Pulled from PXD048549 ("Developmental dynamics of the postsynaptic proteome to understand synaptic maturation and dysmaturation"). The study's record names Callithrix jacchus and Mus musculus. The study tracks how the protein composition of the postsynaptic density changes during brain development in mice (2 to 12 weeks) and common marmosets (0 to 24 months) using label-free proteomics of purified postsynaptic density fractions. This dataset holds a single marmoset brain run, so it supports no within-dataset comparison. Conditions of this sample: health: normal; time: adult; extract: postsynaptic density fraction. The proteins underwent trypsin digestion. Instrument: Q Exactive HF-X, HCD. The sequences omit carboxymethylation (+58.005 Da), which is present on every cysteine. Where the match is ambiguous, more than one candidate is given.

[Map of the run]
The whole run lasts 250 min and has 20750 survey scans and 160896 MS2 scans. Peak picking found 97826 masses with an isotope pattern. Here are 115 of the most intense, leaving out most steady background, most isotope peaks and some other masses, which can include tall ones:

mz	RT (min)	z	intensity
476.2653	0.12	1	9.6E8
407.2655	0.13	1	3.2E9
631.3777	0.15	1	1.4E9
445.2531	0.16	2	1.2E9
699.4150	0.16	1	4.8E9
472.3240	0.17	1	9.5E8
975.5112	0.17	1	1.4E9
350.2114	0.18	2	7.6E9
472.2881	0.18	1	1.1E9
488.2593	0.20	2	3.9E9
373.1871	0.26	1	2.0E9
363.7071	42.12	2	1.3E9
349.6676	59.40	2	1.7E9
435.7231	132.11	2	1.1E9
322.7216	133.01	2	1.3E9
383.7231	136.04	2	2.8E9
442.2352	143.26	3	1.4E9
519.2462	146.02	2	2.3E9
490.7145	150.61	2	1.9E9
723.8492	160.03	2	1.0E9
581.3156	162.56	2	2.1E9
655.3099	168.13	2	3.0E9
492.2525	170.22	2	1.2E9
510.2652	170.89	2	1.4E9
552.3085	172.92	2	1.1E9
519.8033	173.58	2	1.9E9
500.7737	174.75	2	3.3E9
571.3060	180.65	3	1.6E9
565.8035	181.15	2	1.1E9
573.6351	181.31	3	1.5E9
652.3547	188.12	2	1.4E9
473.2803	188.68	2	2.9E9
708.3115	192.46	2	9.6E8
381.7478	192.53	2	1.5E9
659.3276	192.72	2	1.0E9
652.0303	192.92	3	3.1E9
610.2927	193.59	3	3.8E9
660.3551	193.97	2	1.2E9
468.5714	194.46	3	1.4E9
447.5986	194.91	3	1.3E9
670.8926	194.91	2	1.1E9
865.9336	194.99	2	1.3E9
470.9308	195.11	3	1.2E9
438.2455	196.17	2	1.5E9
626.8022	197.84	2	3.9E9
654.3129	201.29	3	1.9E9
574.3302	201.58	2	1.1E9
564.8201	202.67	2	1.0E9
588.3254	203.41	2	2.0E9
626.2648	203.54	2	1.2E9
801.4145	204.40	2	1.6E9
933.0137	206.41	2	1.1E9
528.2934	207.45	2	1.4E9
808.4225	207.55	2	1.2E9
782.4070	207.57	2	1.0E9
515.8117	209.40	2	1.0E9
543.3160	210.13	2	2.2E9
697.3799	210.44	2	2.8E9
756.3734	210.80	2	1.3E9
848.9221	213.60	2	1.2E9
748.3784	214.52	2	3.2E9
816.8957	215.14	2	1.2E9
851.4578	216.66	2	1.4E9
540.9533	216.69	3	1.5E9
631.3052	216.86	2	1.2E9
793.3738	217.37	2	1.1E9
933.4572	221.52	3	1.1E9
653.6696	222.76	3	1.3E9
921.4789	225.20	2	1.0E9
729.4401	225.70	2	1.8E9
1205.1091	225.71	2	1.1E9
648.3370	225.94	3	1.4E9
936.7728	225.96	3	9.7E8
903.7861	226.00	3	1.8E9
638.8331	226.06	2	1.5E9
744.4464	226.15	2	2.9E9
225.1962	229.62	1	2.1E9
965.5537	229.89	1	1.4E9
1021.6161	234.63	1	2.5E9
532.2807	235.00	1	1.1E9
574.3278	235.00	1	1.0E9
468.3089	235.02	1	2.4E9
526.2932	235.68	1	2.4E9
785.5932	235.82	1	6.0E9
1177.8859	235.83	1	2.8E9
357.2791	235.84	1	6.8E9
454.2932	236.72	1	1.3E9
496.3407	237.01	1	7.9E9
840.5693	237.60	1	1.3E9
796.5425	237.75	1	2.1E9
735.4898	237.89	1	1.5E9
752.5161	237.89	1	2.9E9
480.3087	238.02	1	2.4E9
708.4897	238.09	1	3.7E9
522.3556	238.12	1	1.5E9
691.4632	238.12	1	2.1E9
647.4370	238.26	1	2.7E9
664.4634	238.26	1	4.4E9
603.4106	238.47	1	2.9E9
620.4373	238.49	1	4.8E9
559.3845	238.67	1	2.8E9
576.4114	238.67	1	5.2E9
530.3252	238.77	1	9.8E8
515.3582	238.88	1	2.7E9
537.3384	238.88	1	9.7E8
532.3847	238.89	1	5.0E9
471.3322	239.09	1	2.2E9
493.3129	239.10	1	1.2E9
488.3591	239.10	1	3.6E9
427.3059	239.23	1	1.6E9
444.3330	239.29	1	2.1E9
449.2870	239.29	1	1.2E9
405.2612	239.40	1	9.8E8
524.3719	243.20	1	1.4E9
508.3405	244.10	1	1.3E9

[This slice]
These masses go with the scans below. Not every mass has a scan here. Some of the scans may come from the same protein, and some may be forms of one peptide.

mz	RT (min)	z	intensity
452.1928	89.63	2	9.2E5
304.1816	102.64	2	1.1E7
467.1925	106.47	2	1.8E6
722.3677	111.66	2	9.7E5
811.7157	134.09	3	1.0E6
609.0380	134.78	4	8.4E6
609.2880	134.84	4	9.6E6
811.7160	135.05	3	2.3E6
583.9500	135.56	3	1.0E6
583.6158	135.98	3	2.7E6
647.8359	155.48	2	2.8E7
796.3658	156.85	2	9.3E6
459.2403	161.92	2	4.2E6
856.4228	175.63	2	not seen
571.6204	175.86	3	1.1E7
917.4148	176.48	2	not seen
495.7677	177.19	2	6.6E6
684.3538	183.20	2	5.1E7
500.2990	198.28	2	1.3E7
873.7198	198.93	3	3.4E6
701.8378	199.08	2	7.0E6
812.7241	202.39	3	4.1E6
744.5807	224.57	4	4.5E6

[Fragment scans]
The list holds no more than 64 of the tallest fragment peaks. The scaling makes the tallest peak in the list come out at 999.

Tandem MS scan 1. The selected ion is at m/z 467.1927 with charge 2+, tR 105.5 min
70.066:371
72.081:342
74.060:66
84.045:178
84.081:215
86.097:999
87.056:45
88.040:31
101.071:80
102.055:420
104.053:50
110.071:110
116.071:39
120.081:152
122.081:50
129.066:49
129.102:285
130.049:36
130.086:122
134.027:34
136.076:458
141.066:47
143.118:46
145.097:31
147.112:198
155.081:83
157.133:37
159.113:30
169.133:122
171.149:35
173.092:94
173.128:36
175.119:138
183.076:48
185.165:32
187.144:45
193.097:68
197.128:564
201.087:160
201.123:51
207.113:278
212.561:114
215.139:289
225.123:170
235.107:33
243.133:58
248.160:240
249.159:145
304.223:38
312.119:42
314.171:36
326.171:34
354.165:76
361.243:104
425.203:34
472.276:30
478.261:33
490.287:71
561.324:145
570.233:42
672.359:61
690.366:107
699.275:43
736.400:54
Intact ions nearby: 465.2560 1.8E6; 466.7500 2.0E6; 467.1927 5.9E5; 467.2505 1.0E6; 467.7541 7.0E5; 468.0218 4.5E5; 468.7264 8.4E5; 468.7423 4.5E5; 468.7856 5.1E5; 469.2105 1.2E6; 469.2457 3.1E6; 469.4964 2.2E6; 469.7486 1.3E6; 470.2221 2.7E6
Annotated peaks: none made
Match: not identified

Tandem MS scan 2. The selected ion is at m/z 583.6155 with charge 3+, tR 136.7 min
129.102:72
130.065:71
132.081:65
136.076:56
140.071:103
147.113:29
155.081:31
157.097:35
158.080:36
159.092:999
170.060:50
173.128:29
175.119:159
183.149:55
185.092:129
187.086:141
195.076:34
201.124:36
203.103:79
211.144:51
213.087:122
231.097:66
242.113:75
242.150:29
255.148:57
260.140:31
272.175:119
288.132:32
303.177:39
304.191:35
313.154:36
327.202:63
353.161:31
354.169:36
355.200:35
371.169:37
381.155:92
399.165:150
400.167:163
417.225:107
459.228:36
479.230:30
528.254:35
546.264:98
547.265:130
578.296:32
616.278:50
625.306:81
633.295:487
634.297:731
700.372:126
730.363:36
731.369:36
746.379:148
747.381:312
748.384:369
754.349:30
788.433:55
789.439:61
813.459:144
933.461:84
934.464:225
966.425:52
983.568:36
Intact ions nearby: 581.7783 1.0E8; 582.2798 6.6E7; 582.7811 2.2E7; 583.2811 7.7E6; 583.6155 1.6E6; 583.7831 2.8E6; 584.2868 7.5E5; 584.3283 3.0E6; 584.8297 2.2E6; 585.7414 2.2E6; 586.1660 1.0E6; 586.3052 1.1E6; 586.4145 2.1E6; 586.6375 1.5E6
Annotated peaks:
mz,ion
175.119,y1
313.154,y5^2+
528.254,y4
625.306,y5
754.349,y6
966.425,y8
Match: GGSPIIQEPDEPSEHR picked at isotope +1 [55%]

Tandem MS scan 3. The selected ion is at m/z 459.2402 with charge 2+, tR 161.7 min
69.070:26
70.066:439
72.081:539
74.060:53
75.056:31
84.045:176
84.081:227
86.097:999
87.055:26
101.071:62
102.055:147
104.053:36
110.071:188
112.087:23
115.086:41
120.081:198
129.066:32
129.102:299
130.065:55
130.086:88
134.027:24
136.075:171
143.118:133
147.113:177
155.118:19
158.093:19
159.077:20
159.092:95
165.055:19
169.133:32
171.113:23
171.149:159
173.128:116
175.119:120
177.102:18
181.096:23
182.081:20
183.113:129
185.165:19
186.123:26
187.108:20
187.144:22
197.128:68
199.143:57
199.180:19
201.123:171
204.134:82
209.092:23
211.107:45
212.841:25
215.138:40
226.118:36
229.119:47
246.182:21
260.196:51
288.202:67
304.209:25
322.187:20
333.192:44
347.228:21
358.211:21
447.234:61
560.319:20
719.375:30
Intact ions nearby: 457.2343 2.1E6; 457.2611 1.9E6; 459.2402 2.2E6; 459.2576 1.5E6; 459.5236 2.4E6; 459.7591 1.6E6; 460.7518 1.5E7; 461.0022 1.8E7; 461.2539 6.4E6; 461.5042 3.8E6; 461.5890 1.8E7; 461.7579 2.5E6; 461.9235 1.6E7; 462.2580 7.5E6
Annotated peaks:
mz,ion
72.081,V immonium
84.045,E-H2O immonium
84.081,K-NH3 immonium
86.097,L/I immonium
102.055,a1
129.102,y1-H2O
130.086,y1-NH3
143.118,internal-LG-CO
147.113,y1
159.092,W immonium
171.113,internal-LG
186.123,y2-H2O
187.108,y2-NH3
201.123,a2
204.134,y2
211.107,b2-H2O
229.119,b2
447.234,y4
560.319,y5
Match: EVELGWGK [98%]

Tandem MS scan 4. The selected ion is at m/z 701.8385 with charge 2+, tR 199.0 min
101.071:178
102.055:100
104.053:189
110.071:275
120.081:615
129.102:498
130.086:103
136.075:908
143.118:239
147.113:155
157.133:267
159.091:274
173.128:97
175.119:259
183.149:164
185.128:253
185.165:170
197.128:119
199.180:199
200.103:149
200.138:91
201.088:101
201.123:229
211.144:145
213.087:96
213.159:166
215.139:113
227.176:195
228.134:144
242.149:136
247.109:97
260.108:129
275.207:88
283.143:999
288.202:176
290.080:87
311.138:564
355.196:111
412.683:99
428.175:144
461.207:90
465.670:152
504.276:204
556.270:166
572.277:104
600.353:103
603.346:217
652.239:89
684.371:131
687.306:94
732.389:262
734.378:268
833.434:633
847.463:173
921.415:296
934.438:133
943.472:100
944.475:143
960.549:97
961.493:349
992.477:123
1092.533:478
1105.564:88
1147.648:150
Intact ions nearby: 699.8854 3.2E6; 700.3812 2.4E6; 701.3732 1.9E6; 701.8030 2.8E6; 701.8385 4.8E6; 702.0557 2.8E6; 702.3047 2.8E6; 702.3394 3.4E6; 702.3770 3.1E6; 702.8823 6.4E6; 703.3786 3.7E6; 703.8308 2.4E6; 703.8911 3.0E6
Annotated peaks:
mz,ion
101.071,Q immonium
102.055,E immonium
104.053,M immonium
120.081,F immonium
136.075,Y immonium
175.119,y1
283.143,a2
288.202,y2
311.138,b2
504.276,y4
603.346,y5
732.389,y6
833.434,y7
961.493,y8
1092.533,y9
Match: FYMQTEVSELR [99%]

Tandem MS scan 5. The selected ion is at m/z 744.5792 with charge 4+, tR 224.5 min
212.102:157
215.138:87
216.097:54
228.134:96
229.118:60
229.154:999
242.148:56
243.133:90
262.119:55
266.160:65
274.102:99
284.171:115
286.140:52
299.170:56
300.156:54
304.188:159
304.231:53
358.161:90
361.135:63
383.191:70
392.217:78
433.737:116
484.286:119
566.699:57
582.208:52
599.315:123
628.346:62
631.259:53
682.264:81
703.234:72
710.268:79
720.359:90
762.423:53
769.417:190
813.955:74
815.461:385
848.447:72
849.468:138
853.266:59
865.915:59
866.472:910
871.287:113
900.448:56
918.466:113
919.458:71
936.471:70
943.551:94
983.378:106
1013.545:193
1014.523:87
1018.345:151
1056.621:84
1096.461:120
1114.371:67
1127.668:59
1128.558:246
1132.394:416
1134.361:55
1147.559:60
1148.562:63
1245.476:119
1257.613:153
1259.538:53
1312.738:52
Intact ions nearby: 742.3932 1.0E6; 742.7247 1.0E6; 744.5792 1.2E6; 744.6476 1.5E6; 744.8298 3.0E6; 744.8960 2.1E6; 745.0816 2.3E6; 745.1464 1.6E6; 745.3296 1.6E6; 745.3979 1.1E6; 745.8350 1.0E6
Annotated peaks:
mz,ion
215.138,internal-LE-CO
228.134,internal-NI
229.118,internal-DL
243.133,internal-LE
262.119,internal-FN
266.160,y2-H2O
274.102,internal-TGD
284.171,y2
286.140,internal-GDL
300.156,y5^2+
358.161,internal-DLE
361.135,internal-STGD
383.191,internal-PGLD
433.737,y8^2+
484.286,y4
566.699,b9^2+
582.208,b4
599.315,y5
710.268,b6
769.417,y7
848.447,y8-H2O
853.266,b7-H2O
865.915,y16^2+
866.472,y8
871.287,b7
1013.545,y9
1018.345,b8
1114.371,b9-H2O
1128.558,y10
1132.394,b9
1245.476,b10
1257.613,y11
Match: CPWHGACFNISTGDLEDFPGLDSLHK [99%]
Apparently also in the isolation window: VPHSLDLSSPNMANTVNAALKPLETLSR (4+), giving y7 815.461, b9 936.471, y8 943.551, y10 1127.668

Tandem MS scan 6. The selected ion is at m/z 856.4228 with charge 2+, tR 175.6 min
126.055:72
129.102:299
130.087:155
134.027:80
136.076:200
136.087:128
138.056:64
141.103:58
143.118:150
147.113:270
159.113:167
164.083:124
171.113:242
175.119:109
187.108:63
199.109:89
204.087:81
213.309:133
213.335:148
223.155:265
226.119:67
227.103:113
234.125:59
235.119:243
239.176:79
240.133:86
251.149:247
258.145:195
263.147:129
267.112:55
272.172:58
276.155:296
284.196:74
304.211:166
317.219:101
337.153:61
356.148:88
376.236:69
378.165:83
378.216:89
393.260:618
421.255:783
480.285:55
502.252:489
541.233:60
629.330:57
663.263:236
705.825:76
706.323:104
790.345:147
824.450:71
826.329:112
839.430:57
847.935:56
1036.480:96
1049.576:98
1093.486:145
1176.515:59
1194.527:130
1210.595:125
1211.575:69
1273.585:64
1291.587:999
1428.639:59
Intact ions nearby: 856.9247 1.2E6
Annotated peaks:
mz,ion
129.102,y1-H2O
130.087,y1-NH3
136.076,Y immonium
143.118,a2
147.113,y1
171.113,b2
199.109,internal-PT
223.155,internal-LH-CO
227.103,internal-PE
235.119,internal-HP
251.149,internal-LH
258.145,y2-H2O
276.155,y2
284.196,b3
356.148,internal-PEE
378.216,b8-H2O^2+
393.260,a4
421.255,b4
502.252,y4
629.330,internal-PTGPLY
663.263,y5
705.825,y12-H2O^2+
706.323,y12-NH3^2+
826.329,y6
1036.480,y8
1049.576,b10
1093.486,y9
1176.515,y10-H2O
1194.527,y10
1210.595,b11
1273.585,y11-H2O
1291.587,y11
1428.639,y12
Match: AVLHPTGPLYCPEEK [99%]

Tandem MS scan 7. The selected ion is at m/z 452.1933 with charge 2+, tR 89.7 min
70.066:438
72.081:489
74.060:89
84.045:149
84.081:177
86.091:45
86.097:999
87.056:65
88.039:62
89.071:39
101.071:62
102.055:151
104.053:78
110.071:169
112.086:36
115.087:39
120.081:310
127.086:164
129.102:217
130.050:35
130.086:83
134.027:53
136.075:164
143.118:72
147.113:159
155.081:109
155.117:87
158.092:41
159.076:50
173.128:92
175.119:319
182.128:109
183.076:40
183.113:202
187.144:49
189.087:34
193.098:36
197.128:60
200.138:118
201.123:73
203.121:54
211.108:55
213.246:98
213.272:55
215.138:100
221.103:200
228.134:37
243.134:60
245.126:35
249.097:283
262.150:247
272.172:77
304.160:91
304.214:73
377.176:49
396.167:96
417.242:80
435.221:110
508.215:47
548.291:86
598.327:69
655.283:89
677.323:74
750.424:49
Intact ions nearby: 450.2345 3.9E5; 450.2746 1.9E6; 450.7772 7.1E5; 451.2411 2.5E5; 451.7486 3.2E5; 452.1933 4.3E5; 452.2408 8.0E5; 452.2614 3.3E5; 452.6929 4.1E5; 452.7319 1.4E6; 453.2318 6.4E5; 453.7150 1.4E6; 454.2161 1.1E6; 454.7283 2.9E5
Annotated peaks:
mz,ion
84.045,a1
88.039,D immonium
101.071,Q immonium
104.053,M immonium
110.071,H immonium
112.086,R-NH3 immonium
120.081,F immonium
158.092,y1-NH3
175.119,y1
221.103,a2
245.126,y2-NH3
249.097,b2
262.150,y2
377.176,y3
396.167,b3
508.215,y4
655.283,y5
Match: [Gln->pyro-Glu]-QHFMDSR [99%]

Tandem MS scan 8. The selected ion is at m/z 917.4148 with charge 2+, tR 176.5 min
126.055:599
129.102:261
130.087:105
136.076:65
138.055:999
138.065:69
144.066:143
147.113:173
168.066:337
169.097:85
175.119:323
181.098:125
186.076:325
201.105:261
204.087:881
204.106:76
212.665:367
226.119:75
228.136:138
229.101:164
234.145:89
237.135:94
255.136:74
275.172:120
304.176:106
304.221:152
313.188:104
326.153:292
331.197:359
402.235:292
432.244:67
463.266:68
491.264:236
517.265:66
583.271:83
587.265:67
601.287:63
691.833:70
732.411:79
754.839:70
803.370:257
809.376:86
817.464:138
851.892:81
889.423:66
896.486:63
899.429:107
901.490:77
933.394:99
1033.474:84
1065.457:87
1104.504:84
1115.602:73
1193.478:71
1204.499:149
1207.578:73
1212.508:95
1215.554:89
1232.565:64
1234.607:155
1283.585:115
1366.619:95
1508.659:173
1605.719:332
Annotated peaks:
mz,ion
129.102,y1-H2O
130.087,y1-NH3
147.113,y1
201.105,a2
229.101,b2
234.145,y2
313.188,y3-H2O
326.153,b3
331.197,y3
402.235,y4
491.264,internal-PPPQA
517.265,y5
754.839,y14^2+
803.370,y15^2+
851.892,y16^2+
1065.457,y10
1212.508,y11
1508.659,y14
1605.719,y15
Match: MPPPQAFTCNTADAPSK [99%]

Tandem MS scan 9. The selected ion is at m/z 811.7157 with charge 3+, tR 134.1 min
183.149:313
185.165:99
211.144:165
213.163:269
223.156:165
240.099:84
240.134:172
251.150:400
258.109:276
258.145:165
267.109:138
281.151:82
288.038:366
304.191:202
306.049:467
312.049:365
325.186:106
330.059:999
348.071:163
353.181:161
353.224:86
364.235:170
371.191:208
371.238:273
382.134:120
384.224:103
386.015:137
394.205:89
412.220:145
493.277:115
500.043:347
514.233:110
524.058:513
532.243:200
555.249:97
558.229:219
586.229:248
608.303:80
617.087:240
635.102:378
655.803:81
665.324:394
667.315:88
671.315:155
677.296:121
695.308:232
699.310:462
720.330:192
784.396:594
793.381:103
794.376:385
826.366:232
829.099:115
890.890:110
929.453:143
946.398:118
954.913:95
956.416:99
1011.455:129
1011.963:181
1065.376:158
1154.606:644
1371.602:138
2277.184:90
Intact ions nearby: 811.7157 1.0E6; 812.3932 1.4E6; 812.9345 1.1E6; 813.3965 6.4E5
Annotated peaks:
mz,ion
384.224,a5
394.205,b5-H2O
412.220,b5
555.249,y9-NH3^2+
655.803,y11^2+
720.330,y12^2+
826.366,y14^2+
890.890,y15^2+
946.398,y16-NH3^2+
954.913,y16^2+
1011.455,y17^2+
1011.963,y17^2+ 13C
Match: GGSPIIQEPDEPSEHREESSPR [90%]

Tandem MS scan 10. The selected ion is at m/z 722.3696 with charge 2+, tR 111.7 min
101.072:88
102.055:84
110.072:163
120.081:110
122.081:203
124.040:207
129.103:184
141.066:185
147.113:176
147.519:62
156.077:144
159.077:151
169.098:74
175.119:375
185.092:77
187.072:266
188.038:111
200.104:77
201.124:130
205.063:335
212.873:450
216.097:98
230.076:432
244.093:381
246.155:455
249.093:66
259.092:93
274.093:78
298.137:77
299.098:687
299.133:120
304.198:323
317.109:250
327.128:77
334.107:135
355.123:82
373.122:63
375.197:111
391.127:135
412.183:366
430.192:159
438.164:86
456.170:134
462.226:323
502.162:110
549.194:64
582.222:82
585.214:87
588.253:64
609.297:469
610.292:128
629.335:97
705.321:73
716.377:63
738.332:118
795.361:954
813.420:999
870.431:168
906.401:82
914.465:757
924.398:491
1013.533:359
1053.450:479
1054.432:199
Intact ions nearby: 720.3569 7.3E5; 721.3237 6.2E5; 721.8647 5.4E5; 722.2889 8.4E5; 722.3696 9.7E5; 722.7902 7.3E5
Annotated peaks: none made
Match: unidentified

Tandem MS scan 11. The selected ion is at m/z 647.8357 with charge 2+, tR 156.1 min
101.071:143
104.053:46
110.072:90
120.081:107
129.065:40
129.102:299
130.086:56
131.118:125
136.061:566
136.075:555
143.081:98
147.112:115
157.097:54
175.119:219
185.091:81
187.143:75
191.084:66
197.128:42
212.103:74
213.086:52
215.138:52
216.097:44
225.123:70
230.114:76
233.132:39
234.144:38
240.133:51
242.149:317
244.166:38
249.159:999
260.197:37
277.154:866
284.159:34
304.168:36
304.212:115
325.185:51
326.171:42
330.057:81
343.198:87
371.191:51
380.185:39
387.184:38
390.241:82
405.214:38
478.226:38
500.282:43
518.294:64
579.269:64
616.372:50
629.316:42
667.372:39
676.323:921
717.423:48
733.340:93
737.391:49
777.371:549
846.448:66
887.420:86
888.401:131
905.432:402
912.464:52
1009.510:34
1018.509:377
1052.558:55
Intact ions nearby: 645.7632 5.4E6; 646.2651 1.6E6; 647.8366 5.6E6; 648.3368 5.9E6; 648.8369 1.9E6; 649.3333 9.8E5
Annotated peaks:
mz,ion
101.071,Q immonium
136.075,Y immonium
175.119,y1
212.103,internal-QT-H2O
230.114,internal-QT
242.149,internal-LQ
249.159,a2
277.154,b2
325.185,internal-LQT-H2O
343.198,internal-LQT
380.185,y7-H2O^2+
387.184,internal-TPTS
390.241,b3
405.214,internal-YLQ
478.226,y4
500.282,b4-H2O
518.294,b4
579.269,y5
676.323,y6
777.371,y7
887.420,y8-H2O
888.401,y8-NH3
905.432,y8
1018.509,y9
Match: LYLQTPTSSER [99%]

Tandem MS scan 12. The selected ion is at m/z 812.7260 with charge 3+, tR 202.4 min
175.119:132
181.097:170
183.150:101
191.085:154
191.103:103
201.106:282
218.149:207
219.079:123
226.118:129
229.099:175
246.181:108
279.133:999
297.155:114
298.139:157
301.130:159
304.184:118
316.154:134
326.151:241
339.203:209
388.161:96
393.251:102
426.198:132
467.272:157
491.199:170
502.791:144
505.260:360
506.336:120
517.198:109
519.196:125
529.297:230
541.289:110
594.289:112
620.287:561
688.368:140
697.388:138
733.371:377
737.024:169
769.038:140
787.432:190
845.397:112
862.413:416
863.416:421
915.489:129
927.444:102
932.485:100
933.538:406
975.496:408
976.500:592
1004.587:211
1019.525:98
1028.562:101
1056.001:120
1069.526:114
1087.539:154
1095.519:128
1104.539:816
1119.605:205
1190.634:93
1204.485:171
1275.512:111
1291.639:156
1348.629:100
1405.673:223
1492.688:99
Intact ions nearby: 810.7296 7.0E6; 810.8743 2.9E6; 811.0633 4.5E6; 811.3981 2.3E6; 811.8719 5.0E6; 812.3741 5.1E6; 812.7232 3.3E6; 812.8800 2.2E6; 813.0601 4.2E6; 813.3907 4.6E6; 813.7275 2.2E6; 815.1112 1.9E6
Compared with scan 8, this peptide measures about 602.34 Da heavier. Recurring here: scan 8's b2 and b3. Moved by the same mass, divided by the ion's charge: scan 8's y3 to 933.538 (y8 here), y4 to 1004.587 (y9 here), y5 to 1119.605 (y10 here), y14^2+ to 1056.001 (y19^2+ here), y15^2+ to 1104.539 (y20^2+ here).
Annotated peaks:
mz,ion
201.106,a2
229.099,b2
246.181,y2
297.155,internal-PQA
326.151,b3
393.251,y3
467.272,y8^2+
502.791,y9^2+
506.336,y4
688.368,internal-PSKDIF
769.038,y21^3+
933.538,y8
1004.587,y9
1056.001,y19^2+
1095.519,y20-H2O^2+
1104.539,y20^2+
1119.605,y10
1190.634,y11
Match: MPPPQAFTCNTADAPSKDIFVK [90%]

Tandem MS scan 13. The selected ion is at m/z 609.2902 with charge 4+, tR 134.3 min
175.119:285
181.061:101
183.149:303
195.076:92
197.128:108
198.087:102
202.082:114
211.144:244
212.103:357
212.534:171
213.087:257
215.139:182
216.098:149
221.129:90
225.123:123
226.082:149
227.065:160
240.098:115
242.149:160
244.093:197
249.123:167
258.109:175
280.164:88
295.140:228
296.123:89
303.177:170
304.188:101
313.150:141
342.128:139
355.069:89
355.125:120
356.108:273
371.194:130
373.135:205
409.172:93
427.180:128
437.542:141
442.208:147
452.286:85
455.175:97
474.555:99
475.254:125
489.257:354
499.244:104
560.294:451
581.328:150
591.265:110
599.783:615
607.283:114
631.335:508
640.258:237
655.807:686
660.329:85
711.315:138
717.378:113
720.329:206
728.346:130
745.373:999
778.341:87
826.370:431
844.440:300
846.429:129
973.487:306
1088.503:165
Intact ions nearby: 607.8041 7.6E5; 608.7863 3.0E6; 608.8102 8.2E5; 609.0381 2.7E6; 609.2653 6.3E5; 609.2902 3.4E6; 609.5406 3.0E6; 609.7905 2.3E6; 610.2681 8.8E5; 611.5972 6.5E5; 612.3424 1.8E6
Annotated peaks:
mz,ion
175.119,y1
202.082,b3
437.542,y11^3+
499.244,y8^2+
607.283,y10^2+
655.807,y11^2+
720.329,y12^2+
826.370,y14^2+
Match: GGSPIIQEPDEPSEHREESSPR picked at isotope +1 [90%]

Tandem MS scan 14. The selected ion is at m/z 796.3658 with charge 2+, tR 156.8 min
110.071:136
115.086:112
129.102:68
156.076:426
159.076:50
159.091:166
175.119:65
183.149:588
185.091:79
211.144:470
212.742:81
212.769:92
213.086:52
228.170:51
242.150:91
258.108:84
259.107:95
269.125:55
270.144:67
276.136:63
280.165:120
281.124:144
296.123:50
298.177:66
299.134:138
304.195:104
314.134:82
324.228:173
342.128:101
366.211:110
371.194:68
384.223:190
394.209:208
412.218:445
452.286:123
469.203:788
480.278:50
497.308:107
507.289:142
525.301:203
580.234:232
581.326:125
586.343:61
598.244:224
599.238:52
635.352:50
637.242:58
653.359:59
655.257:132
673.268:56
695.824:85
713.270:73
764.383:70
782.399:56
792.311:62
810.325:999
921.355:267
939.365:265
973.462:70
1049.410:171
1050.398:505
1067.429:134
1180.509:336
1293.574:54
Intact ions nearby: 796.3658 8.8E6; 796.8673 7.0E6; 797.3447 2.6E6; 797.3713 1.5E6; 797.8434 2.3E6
Annotated peaks:
mz,ion
110.071,H immonium
156.076,y1
183.149,internal-PI-CO
185.091,internal-SP
211.144,internal-PI
213.086,internal-PD
242.150,internal-IQ
258.108,internal-QE
280.165,internal-SPI-H2O
281.124,b4-H2O
296.123,internal-EPS-H2O
298.177,internal-SPI
299.134,b4
314.134,internal-EPS
324.228,internal-PII
342.128,internal-EPD
371.194,internal-IQE
384.223,a5
394.209,b5-H2O
412.218,b5
452.286,internal-PIIQ
469.203,y4
497.308,a6
507.289,b6-H2O
525.301,b6
580.234,y5-H2O
581.326,internal-PIIQE
598.244,y5
635.352,b7-H2O
653.359,b7
655.257,internal-PDEPSE
695.824,y12^2+
713.270,y6
782.399,b8
792.311,y7-H2O
810.325,y7
921.355,y8-H2O
939.365,y8
1049.410,y9-H2O
1050.398,y9-NH3
1067.429,y9
1180.509,y10
Match: GGSPIIQEPDEPSEH [99%]

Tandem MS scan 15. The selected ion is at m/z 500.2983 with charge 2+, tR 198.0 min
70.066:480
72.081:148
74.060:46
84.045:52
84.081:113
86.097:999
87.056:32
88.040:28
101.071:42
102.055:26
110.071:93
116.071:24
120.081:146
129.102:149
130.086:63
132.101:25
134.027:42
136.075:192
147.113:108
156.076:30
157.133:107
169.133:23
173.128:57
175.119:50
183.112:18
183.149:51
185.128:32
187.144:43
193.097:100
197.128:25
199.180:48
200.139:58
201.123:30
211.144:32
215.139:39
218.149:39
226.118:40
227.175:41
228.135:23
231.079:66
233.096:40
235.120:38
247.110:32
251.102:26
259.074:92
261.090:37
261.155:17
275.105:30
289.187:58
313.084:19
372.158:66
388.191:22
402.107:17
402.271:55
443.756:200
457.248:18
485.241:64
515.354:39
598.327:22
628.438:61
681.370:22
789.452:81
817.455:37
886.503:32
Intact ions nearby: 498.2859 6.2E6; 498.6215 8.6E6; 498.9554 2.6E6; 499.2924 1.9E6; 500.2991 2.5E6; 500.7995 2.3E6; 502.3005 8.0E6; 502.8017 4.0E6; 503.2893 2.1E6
Annotated peaks:
mz,ion
70.066,P immonium
84.081,K-NH3 immonium
86.097,L/I immonium
129.102,y1-H2O
130.086,y1-NH3
147.113,y1
157.133,internal-IA-CO
183.149,a2
185.128,internal-IA
199.180,internal-LI-CO
200.139,y2-H2O
201.123,y2-NH3
211.144,b2
218.149,y2
227.175,internal-LI
231.079,internal-PC-CO
247.110,internal-CL-CO
259.074,internal-PC
275.105,internal-CL
289.187,y3
372.158,b3
388.191,internal-CLI
402.271,y4
443.756,y8^2+
457.248,a4
485.241,b4
515.354,y5
598.327,b5
628.438,y6
789.452,y7
886.503,y8
Match: IPCLIIAAK [99%]

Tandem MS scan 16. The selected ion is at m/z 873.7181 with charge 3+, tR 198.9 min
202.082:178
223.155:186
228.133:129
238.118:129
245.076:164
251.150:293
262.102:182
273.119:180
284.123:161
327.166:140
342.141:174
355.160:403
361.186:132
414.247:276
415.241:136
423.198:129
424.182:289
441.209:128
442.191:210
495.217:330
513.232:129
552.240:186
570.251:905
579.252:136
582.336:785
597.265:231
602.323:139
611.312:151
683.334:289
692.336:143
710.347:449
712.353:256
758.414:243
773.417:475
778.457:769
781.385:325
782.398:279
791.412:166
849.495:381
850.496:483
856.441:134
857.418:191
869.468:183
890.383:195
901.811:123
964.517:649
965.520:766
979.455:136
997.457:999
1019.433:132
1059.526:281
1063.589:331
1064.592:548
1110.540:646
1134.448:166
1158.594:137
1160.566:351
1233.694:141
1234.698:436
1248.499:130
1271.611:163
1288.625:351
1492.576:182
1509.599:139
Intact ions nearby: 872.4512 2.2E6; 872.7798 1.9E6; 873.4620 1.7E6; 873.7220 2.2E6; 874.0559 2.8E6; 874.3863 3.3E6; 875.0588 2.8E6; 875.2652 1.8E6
Annotated peaks:
mz,ion
223.155,a2
245.076,y2-NH3
251.150,b2
262.102,y2
423.198,b4
579.252,b6-H2O
597.265,b6
683.334,b14^2+
692.336,b7-H2O
710.347,b7
781.385,b8
979.455,b10-H2O
997.457,b10
1110.540,b11
1492.576,y13-NH3
1509.599,y13
Match: HLGDSSLATDLPSAKDDFEEDNNE [90%]

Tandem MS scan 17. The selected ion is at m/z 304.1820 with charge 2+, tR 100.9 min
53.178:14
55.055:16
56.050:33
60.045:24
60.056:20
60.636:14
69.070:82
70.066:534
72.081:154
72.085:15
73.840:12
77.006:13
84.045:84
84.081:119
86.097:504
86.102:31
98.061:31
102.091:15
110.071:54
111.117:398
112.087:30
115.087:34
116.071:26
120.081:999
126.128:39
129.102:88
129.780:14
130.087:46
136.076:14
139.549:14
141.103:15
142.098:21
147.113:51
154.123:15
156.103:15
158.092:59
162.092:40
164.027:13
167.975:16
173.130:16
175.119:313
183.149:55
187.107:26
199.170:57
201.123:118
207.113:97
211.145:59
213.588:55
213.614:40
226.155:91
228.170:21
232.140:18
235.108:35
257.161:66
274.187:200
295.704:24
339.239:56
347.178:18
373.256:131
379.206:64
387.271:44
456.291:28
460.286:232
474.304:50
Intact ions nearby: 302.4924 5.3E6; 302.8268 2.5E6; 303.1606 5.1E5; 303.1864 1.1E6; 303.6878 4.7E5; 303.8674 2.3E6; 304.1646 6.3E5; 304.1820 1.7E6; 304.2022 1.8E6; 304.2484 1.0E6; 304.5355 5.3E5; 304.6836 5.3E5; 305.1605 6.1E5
Annotated peaks: none made
Match: no confident match

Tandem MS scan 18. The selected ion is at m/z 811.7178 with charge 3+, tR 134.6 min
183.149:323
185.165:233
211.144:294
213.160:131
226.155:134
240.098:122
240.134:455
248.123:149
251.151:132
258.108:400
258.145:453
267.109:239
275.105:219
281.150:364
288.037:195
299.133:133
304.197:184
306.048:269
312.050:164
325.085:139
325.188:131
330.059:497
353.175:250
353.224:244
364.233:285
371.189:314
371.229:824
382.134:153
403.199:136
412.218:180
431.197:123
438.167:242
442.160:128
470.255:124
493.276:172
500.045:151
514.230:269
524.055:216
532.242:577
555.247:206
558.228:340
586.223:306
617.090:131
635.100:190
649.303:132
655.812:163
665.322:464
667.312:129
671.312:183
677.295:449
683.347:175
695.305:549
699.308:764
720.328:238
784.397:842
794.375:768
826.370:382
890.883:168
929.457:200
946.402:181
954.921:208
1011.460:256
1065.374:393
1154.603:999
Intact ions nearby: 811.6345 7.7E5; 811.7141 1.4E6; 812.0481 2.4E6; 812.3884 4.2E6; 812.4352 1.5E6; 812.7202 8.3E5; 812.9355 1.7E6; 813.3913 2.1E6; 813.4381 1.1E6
Same precursor as scan 9. Shared peaks include scan 9's b5, y11^2+, y12^2+, y14^2+, y15^2+, y16^2+ and y17^2+.
Annotated peaks:
mz,ion
299.133,b4
412.218,b5
555.247,y9-NH3^2+
655.812,y11^2+
720.328,y12^2+
826.370,y14^2+
890.883,y15^2+
946.402,y16-NH3^2+
954.921,y16^2+
1011.460,y17^2+
Match: GGSPIIQEPDEPSEHREESSPR [90%]

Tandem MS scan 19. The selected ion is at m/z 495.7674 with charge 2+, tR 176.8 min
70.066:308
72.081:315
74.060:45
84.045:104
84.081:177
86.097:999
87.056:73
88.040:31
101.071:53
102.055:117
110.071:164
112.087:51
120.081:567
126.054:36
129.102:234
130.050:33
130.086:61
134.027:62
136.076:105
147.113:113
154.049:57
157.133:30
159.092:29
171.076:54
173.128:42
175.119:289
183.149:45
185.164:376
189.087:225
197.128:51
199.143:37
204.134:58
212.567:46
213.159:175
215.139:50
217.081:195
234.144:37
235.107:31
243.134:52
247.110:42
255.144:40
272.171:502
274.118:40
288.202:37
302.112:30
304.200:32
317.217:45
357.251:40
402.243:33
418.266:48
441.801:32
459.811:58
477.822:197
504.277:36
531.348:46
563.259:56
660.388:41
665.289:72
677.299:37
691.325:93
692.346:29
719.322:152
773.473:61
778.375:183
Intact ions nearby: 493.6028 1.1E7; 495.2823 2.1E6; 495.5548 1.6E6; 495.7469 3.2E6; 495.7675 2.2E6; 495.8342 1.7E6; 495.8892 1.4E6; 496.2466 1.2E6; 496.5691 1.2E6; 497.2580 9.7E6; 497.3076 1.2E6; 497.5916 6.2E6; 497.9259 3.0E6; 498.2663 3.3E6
Annotated peaks:
mz,ion
72.081,V immonium
74.060,T immonium
86.097,L/I immonium
88.040,D immonium
112.087,R-NH3 immonium
175.119,y1
185.164,a2
213.159,b2
504.277,y4
665.289,y5
778.375,y6
Match: IVLCTLDR [98%]
Apparently also in the isolation window: SELELTLGK (2+), giving y1 147.113, y2 204.134, b2 217.081, y3 317.217, y4 418.266, y5 531.348, y6 660.388, y7 773.473

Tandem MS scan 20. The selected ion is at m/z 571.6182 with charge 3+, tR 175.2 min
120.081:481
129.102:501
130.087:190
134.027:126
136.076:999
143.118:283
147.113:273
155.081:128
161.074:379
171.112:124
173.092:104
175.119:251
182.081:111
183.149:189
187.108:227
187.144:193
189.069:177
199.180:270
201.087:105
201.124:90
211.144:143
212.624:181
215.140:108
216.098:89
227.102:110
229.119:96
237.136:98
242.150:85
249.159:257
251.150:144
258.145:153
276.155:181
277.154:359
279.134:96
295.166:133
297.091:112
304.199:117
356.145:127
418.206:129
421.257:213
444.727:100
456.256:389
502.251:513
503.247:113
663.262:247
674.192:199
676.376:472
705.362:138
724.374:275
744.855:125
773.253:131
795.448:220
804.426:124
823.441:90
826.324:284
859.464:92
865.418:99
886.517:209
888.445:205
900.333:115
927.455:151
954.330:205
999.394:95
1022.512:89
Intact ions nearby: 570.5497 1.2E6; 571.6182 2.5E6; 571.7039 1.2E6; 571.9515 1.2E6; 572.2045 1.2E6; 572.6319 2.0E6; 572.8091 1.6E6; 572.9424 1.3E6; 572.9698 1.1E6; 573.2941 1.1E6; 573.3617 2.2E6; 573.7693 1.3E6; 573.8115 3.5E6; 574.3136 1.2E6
Annotated peaks:
mz,ion
129.102,y1-H2O
130.087,y1-NH3
136.076,Y immonium
143.118,a2
147.113,y1
171.112,b2
258.145,y2-H2O
276.155,y2
356.145,internal-PEE
421.257,b4
502.251,y4
663.262,y5
676.376,b7
826.324,y6
886.517,b9
Match: AVLHPTGPLYCPEEK picked at isotope +1 [99%]

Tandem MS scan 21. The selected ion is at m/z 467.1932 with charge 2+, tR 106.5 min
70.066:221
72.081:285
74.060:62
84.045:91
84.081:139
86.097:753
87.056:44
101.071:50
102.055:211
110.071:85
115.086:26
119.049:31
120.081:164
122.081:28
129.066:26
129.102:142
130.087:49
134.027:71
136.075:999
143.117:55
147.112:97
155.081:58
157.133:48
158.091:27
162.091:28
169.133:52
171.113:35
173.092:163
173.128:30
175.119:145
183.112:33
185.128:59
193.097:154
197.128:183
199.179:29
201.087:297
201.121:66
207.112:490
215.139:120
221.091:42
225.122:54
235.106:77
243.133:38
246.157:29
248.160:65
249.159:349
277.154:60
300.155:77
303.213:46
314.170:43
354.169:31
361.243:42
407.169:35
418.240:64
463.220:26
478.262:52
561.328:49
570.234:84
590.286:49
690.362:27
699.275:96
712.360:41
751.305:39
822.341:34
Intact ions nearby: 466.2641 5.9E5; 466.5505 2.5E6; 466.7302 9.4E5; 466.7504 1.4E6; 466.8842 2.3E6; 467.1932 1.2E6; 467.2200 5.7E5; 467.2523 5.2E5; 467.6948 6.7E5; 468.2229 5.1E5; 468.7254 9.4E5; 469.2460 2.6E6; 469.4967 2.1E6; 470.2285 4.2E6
Annotated peaks:
mz,ion
84.045,E-H2O immonium
102.055,E immonium
120.081,F immonium
136.075,Y immonium
158.091,y1-NH3
175.119,y1
207.112,a2
235.106,b2
246.157,y2
407.169,y3
570.234,y4
699.275,y5
Match: SFEYCAR [75%]

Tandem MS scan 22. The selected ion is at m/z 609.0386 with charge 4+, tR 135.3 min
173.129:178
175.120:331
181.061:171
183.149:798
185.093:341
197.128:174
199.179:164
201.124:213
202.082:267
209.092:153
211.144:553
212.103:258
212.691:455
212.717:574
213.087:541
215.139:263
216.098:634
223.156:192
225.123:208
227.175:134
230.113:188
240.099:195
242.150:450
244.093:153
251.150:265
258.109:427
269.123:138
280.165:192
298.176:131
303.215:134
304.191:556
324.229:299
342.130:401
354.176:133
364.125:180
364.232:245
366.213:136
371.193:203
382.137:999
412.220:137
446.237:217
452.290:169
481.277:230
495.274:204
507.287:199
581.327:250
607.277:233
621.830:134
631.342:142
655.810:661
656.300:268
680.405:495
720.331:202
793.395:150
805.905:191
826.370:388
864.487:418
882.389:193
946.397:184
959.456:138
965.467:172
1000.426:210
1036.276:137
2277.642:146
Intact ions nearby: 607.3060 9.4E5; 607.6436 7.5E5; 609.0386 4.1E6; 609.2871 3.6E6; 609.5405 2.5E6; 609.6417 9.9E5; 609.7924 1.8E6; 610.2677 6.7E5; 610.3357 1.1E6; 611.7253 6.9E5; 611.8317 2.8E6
Same neutral mass as scan 9, in a different charge state. Recurring here: that scan's b5, y11^2+, y12^2+ and y14^2+.
Annotated peaks:
mz,ion
175.120,y1
202.082,b3
412.220,b5
446.237,y4
607.277,y10^2+
655.810,y11^2+
720.331,y12^2+
826.370,y14^2+
Match: GGSPIIQEPDEPSEHREESSPR [90%]

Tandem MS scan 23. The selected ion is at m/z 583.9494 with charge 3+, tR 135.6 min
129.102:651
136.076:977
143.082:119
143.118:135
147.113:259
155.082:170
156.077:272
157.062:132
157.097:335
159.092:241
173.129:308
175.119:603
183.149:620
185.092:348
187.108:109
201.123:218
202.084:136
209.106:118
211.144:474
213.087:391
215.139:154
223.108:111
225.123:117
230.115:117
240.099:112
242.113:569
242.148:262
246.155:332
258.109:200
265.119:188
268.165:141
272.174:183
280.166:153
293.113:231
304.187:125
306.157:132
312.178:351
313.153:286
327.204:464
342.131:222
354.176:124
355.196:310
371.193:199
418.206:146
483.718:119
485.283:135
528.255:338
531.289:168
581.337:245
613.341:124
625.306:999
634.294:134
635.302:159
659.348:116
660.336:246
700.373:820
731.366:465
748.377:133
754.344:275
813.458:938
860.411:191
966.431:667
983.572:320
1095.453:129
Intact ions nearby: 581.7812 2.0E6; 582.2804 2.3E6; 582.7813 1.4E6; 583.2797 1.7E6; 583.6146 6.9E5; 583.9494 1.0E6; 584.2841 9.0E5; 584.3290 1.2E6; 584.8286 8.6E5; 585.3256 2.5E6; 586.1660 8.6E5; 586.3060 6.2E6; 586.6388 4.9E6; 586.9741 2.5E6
Annotated peaks:
mz,ion
175.119,y1
202.084,b3
242.113,internal-GSP
312.178,y2
313.153,y5^2+
342.131,internal-EPD
355.196,internal-GSPI
371.193,internal-IQE
483.718,y8^2+
528.255,y4
625.306,y5
754.344,y6
966.431,y8
1095.453,y9
Match: GGSPIIQEPDEPSEHR picked at isotope +2 [99%]

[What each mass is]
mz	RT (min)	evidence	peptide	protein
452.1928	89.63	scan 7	[Gln->pyro-Glu]-QHFMDSR	RHOT1
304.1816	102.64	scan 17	no label	-
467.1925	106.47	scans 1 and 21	SFEYCAR (uncertain)	RHOT1, if the peptide is right
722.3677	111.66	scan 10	no label	-
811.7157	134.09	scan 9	GGSPIIQEPDEPSEHREESSPR	ANK2
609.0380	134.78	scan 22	GGSPIIQEPDEPSEHREESSPR	ANK2
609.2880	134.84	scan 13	GGSPIIQEPDEPSEHREESSPR picked at isotope +1	ANK2
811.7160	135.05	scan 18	GGSPIIQEPDEPSEHREESSPR	ANK2
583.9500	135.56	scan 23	GGSPIIQEPDEPSEHR picked at isotope +2	ANK2
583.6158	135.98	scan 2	GGSPIIQEPDEPSEHR picked at isotope +1 (uncertain)	ANK2, if the peptide is right
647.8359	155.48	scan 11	LYLQTPTSSER	ANK2
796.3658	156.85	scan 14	GGSPIIQEPDEPSEH	ANK2
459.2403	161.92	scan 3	EVELGWGK	Aifm3
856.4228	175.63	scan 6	AVLHPTGPLYCPEEK	RHOT1
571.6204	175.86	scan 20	AVLHPTGPLYCPEEK picked at isotope +1	RHOT1
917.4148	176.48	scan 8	MPPPQAFTCNTADAPSK	RHOT1
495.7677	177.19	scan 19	IVLCTLDR	Aifm3
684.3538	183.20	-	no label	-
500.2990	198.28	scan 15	IPCLIIAAK	RHOT1
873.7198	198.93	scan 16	HLGDSSLATDLPSAKDDFEEDNNE	ANK2
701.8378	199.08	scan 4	FYMQTEVSELR	Aifm3
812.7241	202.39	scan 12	MPPPQAFTCNTADAPSKDIFVK	RHOT1
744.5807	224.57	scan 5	CPWHGACFNISTGDLEDFPGLDSLHK	Aifm3

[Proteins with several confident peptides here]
- Scans 3, 4, 5 and 19: 4 peptides of Apoptosis-inducing factor 3 (Aifm3, Q3TY86, Mus musculus). These scans cover residues 85-92, 128-153, 222-229 and 391-401 of its 605 residues.
- Scans 6, 7, 8, 12, 15 and 20: 5 peptides of Ras homolog gene family member T1 (RHOT1, A0A8J8XY62). These scans cover residues 178-192, 526-541 and 564-585 of its 752 residues. Scan 21 may belong here too.
- Scans 9, 11, 13, 14, 16, 18, 22 and 23: 5 peptides of Ankyrin 2 (ANK2, A0A2R8MG44). These scans cover residues 3723-3755 and 3939-3962 of its 3962 residues. Scan 2 may belong here too.